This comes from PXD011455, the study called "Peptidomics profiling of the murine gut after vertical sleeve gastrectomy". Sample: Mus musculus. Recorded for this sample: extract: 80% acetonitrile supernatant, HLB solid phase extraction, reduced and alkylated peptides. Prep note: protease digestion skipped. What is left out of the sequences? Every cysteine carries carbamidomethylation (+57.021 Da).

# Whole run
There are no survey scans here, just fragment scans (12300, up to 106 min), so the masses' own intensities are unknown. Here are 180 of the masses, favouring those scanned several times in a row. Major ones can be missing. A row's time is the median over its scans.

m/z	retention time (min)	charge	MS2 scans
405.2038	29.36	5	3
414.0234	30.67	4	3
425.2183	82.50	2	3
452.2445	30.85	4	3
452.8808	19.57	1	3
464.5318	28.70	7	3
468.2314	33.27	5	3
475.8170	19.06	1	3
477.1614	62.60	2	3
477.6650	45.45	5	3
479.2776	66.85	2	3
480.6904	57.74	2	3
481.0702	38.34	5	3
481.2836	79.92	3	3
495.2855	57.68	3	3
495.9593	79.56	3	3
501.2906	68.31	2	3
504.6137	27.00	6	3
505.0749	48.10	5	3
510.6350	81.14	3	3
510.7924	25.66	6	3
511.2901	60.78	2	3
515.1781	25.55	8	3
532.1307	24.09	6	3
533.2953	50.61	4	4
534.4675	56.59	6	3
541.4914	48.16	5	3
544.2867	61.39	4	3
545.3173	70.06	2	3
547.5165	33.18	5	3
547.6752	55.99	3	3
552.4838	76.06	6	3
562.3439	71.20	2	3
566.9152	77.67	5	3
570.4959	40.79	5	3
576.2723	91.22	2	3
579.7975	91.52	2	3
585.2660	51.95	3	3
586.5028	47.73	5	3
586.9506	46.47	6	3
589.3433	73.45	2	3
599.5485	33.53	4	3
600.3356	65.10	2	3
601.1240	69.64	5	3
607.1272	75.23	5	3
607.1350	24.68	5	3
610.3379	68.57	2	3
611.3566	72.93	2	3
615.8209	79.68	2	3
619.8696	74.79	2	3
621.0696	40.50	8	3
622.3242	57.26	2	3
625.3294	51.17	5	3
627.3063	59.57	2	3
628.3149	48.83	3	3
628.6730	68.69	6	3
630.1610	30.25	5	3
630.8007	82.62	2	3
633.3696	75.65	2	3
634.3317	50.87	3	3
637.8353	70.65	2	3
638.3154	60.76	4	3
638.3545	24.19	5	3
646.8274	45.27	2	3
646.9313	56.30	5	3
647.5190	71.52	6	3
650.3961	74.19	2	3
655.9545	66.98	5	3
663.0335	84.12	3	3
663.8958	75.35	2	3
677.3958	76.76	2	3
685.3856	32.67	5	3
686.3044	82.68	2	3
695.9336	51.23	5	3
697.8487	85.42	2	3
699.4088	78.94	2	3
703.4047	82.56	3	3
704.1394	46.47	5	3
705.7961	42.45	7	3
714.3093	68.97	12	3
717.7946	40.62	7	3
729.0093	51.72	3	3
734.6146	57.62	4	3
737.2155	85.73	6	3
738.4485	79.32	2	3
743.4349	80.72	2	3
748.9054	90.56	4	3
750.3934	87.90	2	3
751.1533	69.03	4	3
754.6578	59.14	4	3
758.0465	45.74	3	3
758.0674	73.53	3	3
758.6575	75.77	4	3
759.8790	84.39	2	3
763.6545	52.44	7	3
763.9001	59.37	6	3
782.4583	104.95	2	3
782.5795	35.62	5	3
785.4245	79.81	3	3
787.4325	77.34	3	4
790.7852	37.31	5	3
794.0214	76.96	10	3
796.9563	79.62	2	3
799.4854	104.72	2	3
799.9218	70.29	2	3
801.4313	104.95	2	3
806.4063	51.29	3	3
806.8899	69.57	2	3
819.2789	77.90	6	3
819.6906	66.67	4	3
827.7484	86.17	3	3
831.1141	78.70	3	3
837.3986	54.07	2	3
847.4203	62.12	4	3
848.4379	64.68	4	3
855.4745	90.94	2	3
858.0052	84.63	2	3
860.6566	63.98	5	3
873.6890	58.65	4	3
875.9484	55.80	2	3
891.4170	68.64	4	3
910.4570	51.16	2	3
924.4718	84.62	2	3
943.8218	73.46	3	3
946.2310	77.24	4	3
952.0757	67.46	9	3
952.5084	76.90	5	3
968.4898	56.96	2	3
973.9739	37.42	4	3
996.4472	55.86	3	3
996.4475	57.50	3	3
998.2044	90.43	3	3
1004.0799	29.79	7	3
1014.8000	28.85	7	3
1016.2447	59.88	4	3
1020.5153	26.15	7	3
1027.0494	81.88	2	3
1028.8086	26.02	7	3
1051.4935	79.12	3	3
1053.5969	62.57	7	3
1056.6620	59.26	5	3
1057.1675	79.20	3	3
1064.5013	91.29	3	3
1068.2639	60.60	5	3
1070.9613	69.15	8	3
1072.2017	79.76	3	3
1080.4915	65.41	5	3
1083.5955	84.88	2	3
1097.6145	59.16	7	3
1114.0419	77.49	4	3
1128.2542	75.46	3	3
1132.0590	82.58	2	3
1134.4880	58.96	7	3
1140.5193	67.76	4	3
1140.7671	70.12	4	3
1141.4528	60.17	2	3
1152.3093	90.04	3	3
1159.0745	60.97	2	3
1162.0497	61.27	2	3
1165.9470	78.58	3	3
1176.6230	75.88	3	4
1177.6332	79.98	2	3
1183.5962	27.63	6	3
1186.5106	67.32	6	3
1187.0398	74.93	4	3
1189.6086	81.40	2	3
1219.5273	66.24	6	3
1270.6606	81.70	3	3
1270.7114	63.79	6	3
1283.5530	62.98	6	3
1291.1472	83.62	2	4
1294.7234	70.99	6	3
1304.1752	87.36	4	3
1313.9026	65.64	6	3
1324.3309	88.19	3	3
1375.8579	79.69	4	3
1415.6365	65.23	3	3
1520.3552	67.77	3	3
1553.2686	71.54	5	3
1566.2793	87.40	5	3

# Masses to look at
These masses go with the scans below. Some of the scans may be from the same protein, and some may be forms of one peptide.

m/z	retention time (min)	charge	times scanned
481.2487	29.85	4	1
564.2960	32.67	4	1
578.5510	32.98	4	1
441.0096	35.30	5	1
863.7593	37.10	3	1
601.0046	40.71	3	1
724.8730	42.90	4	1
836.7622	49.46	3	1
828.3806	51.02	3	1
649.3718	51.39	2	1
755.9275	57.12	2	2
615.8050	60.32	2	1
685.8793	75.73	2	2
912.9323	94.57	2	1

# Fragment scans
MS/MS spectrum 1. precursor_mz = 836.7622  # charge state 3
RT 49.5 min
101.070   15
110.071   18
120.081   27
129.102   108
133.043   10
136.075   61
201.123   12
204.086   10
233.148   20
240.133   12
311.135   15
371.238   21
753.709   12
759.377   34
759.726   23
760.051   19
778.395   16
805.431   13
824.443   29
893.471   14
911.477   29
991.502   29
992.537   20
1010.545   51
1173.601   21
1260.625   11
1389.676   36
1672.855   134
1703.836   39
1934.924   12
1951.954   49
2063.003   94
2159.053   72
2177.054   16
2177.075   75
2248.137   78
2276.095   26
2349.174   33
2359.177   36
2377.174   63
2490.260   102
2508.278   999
Matched peaks: 233.148: y2, 805.431: y8, 991.502: y10, 824.443: b7, 911.477: b8, 1010.545: b9, 1173.601: b10, 1260.625: b11, 1389.676: b12, 1703.836: b15, 1934.924: b18, 2063.003: b19, 2177.075: b20, 2276.095: b21, 2377.174: b22, 893.471: b8-H2O, 992.537: b9-H2O, 2159.053: b20-H2O, 2359.177: b22-H2O, 2248.137: a21, 2349.174: a22, 2508.278: prec, 133.043: imm C(cam), 136.075: imm Y
Leading candidate: (+42.01)-ACARPLISVYSEKGESSGKNVTL 99%
Source protein: Large ribosomal subunit protein uL4 (Rpl4, Q9D8E6)

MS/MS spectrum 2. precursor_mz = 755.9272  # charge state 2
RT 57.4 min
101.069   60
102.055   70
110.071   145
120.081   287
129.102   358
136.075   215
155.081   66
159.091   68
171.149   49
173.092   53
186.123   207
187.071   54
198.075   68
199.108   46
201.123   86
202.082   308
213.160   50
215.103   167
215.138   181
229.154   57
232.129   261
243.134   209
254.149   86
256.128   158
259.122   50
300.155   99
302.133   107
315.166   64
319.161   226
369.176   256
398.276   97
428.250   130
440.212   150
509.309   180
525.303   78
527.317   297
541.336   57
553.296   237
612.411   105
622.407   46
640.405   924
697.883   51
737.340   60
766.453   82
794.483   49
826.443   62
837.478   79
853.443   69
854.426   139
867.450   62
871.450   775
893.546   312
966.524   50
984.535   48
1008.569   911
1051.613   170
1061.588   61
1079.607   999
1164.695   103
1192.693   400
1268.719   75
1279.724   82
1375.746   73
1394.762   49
Matched peaks: 232.129: y2, 319.161: y3, 871.450: y9, 984.535: y10, 1268.719: y13, 243.134: b2, 300.155: b3, 428.250: b4, 527.317: b5, 640.405: b6, 794.483: b8, 893.546: b9, 1008.569: b10, 1079.607: b11, 1192.693: b12, 1279.724: b13, 215.103: y2-NH3, 302.133: y3-NH3, 853.443: y9-H2O, 854.426: y9-NH3, 966.524: y10-H2O, 509.309: b5-H2O, 1061.588: b11-H2O, 1375.746: b14-H2O, 215.138: a2, 612.411: a6, 1051.613: a11, 1164.695: a12, 155.081: PG internal, 186.123: GK internal, 187.071: EG internal, 201.123: LS internal, 202.082: SN internal, 213.160: VL internal, 254.149: PGV internal, 315.166: EGK internal, 369.176: PGVD internal, 398.276: GKVL internal, 440.212: PGVDA internal, 553.296: PGVDAL internal, 102.055: imm E
Leading candidate: LEGKVLPGVDALSNV 99%
Source protein: Phosphoglycerate kinase 1 (Pgk1, P09411)

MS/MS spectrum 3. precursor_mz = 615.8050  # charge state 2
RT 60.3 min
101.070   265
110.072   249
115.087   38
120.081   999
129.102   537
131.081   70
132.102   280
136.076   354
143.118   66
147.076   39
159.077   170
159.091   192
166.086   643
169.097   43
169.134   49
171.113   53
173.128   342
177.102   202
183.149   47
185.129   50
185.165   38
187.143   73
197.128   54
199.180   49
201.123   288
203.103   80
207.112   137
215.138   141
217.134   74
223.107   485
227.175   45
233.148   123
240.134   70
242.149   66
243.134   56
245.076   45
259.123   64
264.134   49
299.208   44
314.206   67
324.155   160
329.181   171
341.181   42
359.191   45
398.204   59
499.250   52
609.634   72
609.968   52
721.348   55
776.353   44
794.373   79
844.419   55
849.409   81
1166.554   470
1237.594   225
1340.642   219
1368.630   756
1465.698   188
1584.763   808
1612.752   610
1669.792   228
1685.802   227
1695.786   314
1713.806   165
Matched peaks: 166.086: y1, 223.107: y2, 324.155: y3, 201.123: b2, 329.181: b3, 794.373: b8, 721.348: y8-H2O, 776.353: b8-H2O, 173.128: a2, 359.191: TGSL internal, 101.070: imm Q, 120.081: imm F, 136.076: imm Y
Leading candidate: SLQYGTGSLTGF 99%
Source protein: Gastricsin (Pgc, Q9D7R7)

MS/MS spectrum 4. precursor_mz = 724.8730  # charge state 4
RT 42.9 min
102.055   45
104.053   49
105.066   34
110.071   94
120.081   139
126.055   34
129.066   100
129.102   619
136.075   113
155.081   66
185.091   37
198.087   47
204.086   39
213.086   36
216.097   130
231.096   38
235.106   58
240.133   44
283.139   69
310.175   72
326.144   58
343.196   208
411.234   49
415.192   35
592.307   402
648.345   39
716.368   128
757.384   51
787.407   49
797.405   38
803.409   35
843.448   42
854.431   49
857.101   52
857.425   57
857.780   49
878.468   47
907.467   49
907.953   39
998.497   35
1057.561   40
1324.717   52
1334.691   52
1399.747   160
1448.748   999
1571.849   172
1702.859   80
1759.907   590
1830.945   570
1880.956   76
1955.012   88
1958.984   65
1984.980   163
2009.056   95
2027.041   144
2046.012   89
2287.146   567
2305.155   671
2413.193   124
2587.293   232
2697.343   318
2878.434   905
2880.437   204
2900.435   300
Matched peaks: 310.175: y2, 592.307: y5, 998.497: y8, 1880.956: y15, 231.096: b2, 2305.155: b19, 2587.293: b22, 213.086: b2-H2O, 2009.056: b17-H2O, 2287.146: b19-H2O, 102.055: a1, 283.139: PGQ internal, 411.234: PGQK internal, 104.053: imm M, 110.071: imm H, 120.081: imm F, 136.075: imm Y
Leading candidate: ETMKEQGVLKDFLKNHKYDPGQKY 90%
Source protein: Gastricsin (Pgc, Q9D7R7)

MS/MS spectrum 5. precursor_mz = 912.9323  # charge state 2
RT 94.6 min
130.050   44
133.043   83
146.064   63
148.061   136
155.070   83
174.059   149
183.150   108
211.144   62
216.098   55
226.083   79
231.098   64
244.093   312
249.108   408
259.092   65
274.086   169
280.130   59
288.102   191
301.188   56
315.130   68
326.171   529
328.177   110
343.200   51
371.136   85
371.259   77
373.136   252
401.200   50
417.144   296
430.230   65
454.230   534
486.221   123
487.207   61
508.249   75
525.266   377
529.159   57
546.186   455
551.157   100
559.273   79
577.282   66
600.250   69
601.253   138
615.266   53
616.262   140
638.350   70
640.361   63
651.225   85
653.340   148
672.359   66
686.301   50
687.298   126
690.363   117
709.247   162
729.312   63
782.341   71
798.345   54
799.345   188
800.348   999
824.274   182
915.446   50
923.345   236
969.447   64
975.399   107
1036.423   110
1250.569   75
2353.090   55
Matched peaks: 148.061: y1, 249.108: y2, 577.282: y6, 690.363: y7, 174.059: b1, 288.102: b2, 417.144: b3, 546.186: b4, 709.247: b5, 824.274: b6, 923.345: b7, 1036.423: b8, 130.050: y1-H2O, 231.098: y2-H2O, 401.200: y4-H2O, 559.273: y6-H2O, 672.359: y7-H2O, 529.159: b4-NH3, 146.064: a1, 216.098: GTG internal, 373.136: NEE internal
Leading candidate: (+42.01)-MNEEYDVIVLGTGLTE 99%
Source protein: Rab GDP dissociation inhibitor beta (Gdi2, Q61598)

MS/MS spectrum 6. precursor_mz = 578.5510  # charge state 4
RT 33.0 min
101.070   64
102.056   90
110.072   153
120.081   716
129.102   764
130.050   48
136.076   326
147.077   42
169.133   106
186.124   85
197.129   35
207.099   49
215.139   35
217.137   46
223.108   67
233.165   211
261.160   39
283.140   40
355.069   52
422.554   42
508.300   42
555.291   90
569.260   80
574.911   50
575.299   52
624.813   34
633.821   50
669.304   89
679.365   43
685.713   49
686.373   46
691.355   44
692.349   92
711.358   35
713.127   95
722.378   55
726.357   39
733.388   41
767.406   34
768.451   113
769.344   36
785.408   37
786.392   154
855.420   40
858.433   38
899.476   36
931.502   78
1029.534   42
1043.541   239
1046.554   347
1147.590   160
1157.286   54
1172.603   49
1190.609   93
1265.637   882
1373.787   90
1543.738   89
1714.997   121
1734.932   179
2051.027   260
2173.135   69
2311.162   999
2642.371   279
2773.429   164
Matched peaks: 223.108: y2, 555.291: y5, 692.349: y6, 855.420: y7, 1265.637: y11, 422.554: y11+++, 1543.738: y13, 2051.027: y17, 261.160: b2, 768.451: b6, 931.502: b7, 1046.554: b8, 624.813: y11-NH3++, 186.124: b3-H2O++, 1029.534: b8-NH3, 233.165: a2, 283.140: PGQ internal, 508.300: KNHK internal, 711.358: PGQKYH internal, 101.070: imm Q, 110.072: imm H, 120.081: imm F, 136.076: imm Y
Leading candidate: FLKNHKYDPGQKYHFGKFG 90%
Source protein: Gastricsin (Pgc, Q9D7R7)

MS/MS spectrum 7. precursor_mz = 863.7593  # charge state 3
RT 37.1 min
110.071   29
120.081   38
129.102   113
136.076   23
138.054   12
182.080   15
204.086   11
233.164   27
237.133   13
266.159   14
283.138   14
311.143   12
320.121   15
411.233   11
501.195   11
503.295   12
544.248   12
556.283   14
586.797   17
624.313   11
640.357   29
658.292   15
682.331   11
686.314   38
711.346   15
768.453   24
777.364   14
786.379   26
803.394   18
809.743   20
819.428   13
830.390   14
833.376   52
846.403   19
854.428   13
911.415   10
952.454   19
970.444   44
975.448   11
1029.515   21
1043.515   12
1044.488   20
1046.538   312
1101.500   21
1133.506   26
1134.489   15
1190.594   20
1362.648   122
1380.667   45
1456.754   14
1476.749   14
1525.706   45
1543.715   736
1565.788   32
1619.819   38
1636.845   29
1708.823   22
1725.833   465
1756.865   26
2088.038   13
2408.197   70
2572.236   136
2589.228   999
Compared with scan 6, the neutral mass is about 278.08 Da heavier. Shared peaks include that scan's b6 and b8. Moved by the same mass: scan 6's y2 to 501.195 (y4 here), y5 to 833.376 (y7 here), y6 to 970.444 (y8 here), y7 to 1133.506 (y9 here), y11 to 1543.715 (y13 here).
Matched peaks: 182.080: y1, 501.195: y4, 686.314: y6, 833.376: y7, 970.444: y8, 1133.506: y9, 1543.715: y13, 911.415: y15++, 975.448: y16++, 503.295: b4, 640.357: b5, 768.453: b6, 1046.538: b8, 1456.754: b12, 1619.819: b13, 1756.865: b14, 2408.197: b20, 1525.706: y13-H2O, 1029.515: b8-NH3, 233.164: a2, 266.159: HK internal, 283.138: PGQ internal, 320.121: FGD internal, 411.233: PGQK internal, 544.248: HKYD internal, 110.071: imm H, 120.081: imm F, 136.076: imm Y
Leading candidate: FLKNHKYDPGQKYHFGKFGDY 99%
Source protein: Gastricsin (Pgc, Q9D7R7)

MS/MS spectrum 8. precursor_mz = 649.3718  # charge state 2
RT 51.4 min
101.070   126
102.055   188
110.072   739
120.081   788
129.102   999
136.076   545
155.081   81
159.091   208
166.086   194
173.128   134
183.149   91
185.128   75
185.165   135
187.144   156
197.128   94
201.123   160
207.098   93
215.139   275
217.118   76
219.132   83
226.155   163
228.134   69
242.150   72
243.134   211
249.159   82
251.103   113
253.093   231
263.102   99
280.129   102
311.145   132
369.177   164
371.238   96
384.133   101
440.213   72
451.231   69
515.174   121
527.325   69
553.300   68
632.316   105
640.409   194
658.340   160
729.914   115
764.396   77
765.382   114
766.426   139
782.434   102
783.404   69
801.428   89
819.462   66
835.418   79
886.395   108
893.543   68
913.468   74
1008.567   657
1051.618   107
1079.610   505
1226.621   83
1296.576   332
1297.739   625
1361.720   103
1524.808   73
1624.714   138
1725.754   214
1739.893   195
Compared with scan 2, this peptide measures about 213.11 Da lighter. Recurring here: that scan's b2, b5, b6, b9, b10 and b11. Shifted by that mass: that scan's y9 to 658.340 (y7 here).
Matched peaks: 219.132: y2, 658.340: y7, 243.134: b2, 527.325: b5, 640.409: b6, 893.543: b9, 1008.567: b10, 1079.610: b11, 201.123: y2-H2O, 215.139: a2, 1051.618: a11, 1297.739: prec, 369.177: PGVD internal, 440.213: PGVDA internal, 553.300: PGVDAL internal, 102.055: imm E
Leading candidate: LEGKVLPGVDALS 99%
Source protein: Phosphoglycerate kinase 1 (Pgk1, P09411)

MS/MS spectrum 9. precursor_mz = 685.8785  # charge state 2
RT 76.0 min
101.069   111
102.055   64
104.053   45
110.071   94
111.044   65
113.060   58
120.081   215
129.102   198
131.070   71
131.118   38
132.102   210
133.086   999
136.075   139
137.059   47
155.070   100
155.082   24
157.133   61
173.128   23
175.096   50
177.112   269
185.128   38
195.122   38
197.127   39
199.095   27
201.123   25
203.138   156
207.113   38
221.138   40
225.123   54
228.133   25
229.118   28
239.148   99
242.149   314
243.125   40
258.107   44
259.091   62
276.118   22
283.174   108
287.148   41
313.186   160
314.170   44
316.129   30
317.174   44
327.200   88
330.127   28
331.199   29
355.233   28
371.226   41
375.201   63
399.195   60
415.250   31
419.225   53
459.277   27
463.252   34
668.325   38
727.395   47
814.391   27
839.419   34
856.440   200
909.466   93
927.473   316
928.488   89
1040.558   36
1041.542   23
Matched peaks: 132.102: y1, 203.138: y2, 331.199: y3, 242.149: b2, 355.233: b3, 727.395: b7, 856.440: b8, 927.473: b9, 1040.558: b10, 185.128: y2-H2O, 313.186: y3-H2O, 314.170: y3-NH3, 225.123: b2-NH3, 839.419: b8-NH3, 909.466: b9-H2O, 330.127: EEA internal, 101.069: imm Q, 102.055: imm E
Leading candidate: IQLGSVEEAIQAL 99%
Source protein: Polypyrimidine tract-binding protein 3 (Ptbp3, Q8BHD7)

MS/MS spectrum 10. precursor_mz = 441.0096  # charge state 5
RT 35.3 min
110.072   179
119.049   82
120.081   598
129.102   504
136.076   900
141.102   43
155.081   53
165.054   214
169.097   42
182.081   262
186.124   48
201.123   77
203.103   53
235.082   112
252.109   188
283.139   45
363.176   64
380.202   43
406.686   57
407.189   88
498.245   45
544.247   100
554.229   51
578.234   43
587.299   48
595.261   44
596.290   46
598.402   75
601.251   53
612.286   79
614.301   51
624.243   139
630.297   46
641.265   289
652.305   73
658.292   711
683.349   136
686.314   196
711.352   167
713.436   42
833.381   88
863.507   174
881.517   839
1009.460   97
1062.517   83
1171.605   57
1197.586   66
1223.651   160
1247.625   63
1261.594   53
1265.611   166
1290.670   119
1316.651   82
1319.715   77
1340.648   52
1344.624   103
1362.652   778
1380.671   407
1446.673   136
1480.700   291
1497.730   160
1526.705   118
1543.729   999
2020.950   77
Against scan 7, this peptide measures about 388.24 Da lighter. The peaks in common include that scan's y1, y6, y7 and y13. Moved by the same mass: scan 7's b5 to 252.109 (b2 here), b6 to 380.202 (b3 here), b8 to 658.292 (b5 here).
Matched peaks: 182.081: y1, 686.314: y6, 833.381: y7, 1261.594: y10, 1446.673: y12, 1543.729: y13, 252.109: b2, 380.202: b3, 658.292: b5, 406.686: b7++, 1526.705: y13-NH3, 235.082: b2-NH3, 363.176: b3-NH3, 641.265: b5-NH3, 630.297: a5, 155.081: PG internal, 186.124: GK internal, 283.139: PGQ internal, 407.189: KYD internal, 544.247: HKYD internal, 711.352: PGQKYH internal, 110.072: imm H, 120.081: imm F, 136.076: imm Y
Leading candidate: NHKYDPGQKYHFGKFGDY 99%
Source protein: Gastricsin (Pgc, Q9D7R7)

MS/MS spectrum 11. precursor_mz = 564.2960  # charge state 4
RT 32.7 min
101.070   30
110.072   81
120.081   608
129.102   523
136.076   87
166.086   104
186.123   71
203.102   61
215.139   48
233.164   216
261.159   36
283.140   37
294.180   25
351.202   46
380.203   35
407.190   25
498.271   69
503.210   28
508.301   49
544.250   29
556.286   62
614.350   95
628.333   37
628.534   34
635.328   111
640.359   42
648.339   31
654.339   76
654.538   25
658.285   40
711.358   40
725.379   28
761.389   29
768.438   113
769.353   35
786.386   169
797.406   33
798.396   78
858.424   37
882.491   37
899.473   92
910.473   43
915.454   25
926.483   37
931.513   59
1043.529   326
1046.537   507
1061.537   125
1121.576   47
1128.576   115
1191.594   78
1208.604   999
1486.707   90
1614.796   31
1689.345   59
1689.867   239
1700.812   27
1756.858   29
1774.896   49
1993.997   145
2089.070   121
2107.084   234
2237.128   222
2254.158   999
Relative to scan 6, the neutral mass is about 57.02 Da lighter. The peaks in common include scan 6's b2, b7 and b8. Moved by the same mass: that scan's y2 to 166.086 (y1 here), y5 to 498.271 (y4 here), y6 to 635.328 (y5 here), y7 to 798.396 (y6 here), y11 to 1208.604 (y10 here).
Matched peaks: 166.086: y1, 294.180: y2, 351.202: y3, 498.271: y4, 635.328: y5, 798.396: y6, 926.483: y7, 556.286: y9++, 1208.604: y10, 1486.707: y12, 1614.796: y13, 1993.997: y16, 2107.084: y17, 261.159: b2, 640.359: b5, 931.513: b7, 1046.537: b8, 2089.070: b17, 1191.594: y10-NH3, 186.123: b3-H2O++, 233.164: a2, 2254.158: prec, 283.140: PGQ internal, 380.203: KNH internal, 407.190: KYD internal, 508.301: KNHK internal, 544.250: HKYD internal, 711.358: PGQKYH internal, 101.070: imm Q, 110.072: imm H, 120.081: imm F, 136.076: imm Y
Leading candidate: FLKNHKYDPGQKYHFGKF 99%
Source protein: Gastricsin (Pgc, Q9D7R7)

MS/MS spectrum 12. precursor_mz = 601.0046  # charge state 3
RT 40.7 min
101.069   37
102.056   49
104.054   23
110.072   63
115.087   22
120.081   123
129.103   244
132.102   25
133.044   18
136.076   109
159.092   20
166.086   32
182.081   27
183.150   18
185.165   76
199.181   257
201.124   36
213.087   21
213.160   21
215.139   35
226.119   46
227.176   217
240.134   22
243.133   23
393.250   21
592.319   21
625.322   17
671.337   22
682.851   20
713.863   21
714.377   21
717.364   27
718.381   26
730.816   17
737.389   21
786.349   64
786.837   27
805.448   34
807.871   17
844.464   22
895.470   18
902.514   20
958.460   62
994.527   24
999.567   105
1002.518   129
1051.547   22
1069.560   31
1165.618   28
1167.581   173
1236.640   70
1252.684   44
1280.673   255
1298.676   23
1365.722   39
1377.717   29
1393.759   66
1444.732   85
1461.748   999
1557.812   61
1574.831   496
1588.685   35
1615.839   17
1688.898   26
Matched peaks: 182.081: y1, 625.322: y5, 895.470: y7, 994.527: y8, 1236.640: y10, 682.851: y11++, 1461.748: y12, 1574.831: y13, 844.464: y14++, 227.176: b2, 1444.732: y12-NH3, 1557.812: y13-NH3, 199.181: a2, 226.119: PQ internal, 136.076: imm Y
Leading candidate: IIIPQNQVNRKSDIY 99%
Source protein: Rab GDP dissociation inhibitor beta (Gdi2, Q61598) (or a close relative)

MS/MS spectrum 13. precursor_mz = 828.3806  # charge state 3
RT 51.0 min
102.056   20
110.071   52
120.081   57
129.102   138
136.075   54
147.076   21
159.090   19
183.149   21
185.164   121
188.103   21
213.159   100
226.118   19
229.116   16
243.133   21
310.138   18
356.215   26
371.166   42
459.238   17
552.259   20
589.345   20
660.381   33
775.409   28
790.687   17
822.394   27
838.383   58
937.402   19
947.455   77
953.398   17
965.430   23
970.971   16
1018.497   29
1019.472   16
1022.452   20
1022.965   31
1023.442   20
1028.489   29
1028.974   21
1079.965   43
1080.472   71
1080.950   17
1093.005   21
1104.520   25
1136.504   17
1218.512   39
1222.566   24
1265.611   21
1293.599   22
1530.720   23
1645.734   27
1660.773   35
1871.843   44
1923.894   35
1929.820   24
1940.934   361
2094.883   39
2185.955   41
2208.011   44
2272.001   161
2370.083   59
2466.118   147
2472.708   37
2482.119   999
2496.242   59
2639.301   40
Matched peaks: 838.383: y6, 1940.934: y15, 970.971: y15++, 1028.489: y16++, 1093.005: y17++, 2370.083: y19, 1265.611: b11, 1530.720: b13, 1923.894: y15-NH3, 1019.472: y16-H2O++, 102.056: imm E, 110.071: imm H, 136.075: imm Y, 159.090: imm W
Leading candidate: (+42.01)-AGQEDPVQREIHQDWANREY 90%
Source protein: Protein BRICK1 (Brk1, Q91VR8)

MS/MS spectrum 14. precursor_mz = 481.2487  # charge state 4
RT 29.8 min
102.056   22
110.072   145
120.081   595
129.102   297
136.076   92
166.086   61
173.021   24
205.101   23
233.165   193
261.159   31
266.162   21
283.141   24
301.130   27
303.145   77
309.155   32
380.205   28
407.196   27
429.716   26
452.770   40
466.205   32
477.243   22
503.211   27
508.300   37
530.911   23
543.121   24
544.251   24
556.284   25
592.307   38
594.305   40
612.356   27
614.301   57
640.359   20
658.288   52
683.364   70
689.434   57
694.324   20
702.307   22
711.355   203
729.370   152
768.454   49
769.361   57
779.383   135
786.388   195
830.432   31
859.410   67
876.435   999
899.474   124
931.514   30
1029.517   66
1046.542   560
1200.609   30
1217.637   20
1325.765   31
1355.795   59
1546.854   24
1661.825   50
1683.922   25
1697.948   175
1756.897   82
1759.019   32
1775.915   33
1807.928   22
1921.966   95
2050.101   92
Relative to scan 11, the neutral mass is about 332.19 Da lighter. Recurring here: scan 11's b2, b5, b7, b8 and y1. Shifted by that mass: scan 11's b17 to 1756.897 (b14 here), y5 to 303.145 (y2 here), y6 to 466.205 (y3 here), y7 to 594.305 (y4 here), y10 to 876.435 (y7 here).
Matched peaks: 166.086: y1, 303.145: y2, 466.205: y3, 594.305: y4, 779.383: y6, 876.435: y7, 1661.825: y13, 592.307: y14+++, 261.159: b2, 640.359: b5, 768.454: b6, 931.514: b7, 1046.542: b8, 1200.609: b10, 1756.897: b14, 859.410: y7-NH3, 1029.517: b8-NH3, 233.165: a2, 1921.966: prec, 266.162: HK internal, 283.141: PGQ internal, 301.130: YH internal, 380.205: KNH internal, 407.196: KYD internal, 477.243: GQKY internal, 508.300: KNHK internal, 544.251: HKYD internal, 711.355: PGQKYH internal, 110.072: imm H, 120.081: imm F, 136.076: imm Y
Leading candidate: FLKNHKYDPGQKYHF 99%
Source protein: Gastricsin (Pgc, Q9D7R7)

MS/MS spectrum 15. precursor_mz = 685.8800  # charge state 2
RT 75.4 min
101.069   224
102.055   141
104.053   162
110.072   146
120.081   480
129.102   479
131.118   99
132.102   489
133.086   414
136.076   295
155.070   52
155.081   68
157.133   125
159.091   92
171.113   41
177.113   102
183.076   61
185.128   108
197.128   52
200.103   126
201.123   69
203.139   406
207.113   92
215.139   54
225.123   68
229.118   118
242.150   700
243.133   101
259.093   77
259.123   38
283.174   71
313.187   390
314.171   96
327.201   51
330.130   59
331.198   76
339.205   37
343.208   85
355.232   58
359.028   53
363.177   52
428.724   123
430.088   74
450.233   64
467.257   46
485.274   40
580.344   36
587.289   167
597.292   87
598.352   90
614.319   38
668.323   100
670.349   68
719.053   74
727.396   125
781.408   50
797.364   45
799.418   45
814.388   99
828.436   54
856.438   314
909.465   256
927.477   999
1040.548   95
Same precursor as scan 9. The peaks in common include scan 9's b3, b7, b8, b9, b10, y1, y2 and y3.
Matched peaks: 132.102: y1, 203.139: y2, 331.198: y3, 242.150: b2, 355.232: b3, 598.352: b6, 727.396: b7, 856.438: b8, 927.477: b9, 1040.548: b10, 185.128: y2-H2O, 313.187: y3-H2O, 314.171: y3-NH3, 225.123: b2-NH3, 580.344: b6-H2O, 909.465: b9-H2O, 330.130: EEA internal, 101.069: imm Q, 102.055: imm E
Leading candidate: IQLGSVEEAIQAL 99%
Source protein: Polypyrimidine tract-binding protein 3 (Ptbp3, Q8BHD7)

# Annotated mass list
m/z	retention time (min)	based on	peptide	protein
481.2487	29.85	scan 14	FLKNHKYDPGQKYHF	Pgc
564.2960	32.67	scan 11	FLKNHKYDPGQKYHFGKF	Pgc
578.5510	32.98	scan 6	FLKNHKYDPGQKYHFGKFG	Pgc
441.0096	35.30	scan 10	NHKYDPGQKYHFGKFGDY	Pgc
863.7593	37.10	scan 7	FLKNHKYDPGQKYHFGKFGDY	Pgc
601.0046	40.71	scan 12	IIIPQNQVNRKSDIY	Gdi2 (or a close relative)
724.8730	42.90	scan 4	ETMKEQGVLKDFLKNHKYDPGQKY	Pgc
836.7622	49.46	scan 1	(+42.01)-ACARPLISVYSEKGESSGKNVTL	Rpl4
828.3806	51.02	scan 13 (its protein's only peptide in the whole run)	(+42.01)-AGQEDPVQREIHQDWANREY	Brk1 (rests on one peptide)
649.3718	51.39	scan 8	LEGKVLPGVDALS	Pgk1
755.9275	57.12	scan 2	LEGKVLPGVDALSNV	Pgk1
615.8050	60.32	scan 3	SLQYGTGSLTGF	Pgc
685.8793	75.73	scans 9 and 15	IQLGSVEEAIQAL	Ptbp3
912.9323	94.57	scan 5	(+42.01)-MNEEYDVIVLGTGLTE	Gdi2

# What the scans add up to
- Scans 2 and 8: 2 peptides of Phosphoglycerate kinase 1 (Pgk1, P09411). These scans cover residues 403-417 of its 417 residues.
- Scans 3, 4, 6, 7, 10, 11 and 14: 7 peptides of Gastricsin (Pgc, Q9D7R7). These scans cover residues 31-62 and 134-145 of its 392 residues.
- Scans 5 and 12: 2 peptides of Rab GDP dissociation inhibitor beta (Gdi2, Q61598). These scans cover residues 1-16 and 319-333 of its 445 residues. 1 of the peptides could also come from a close relative.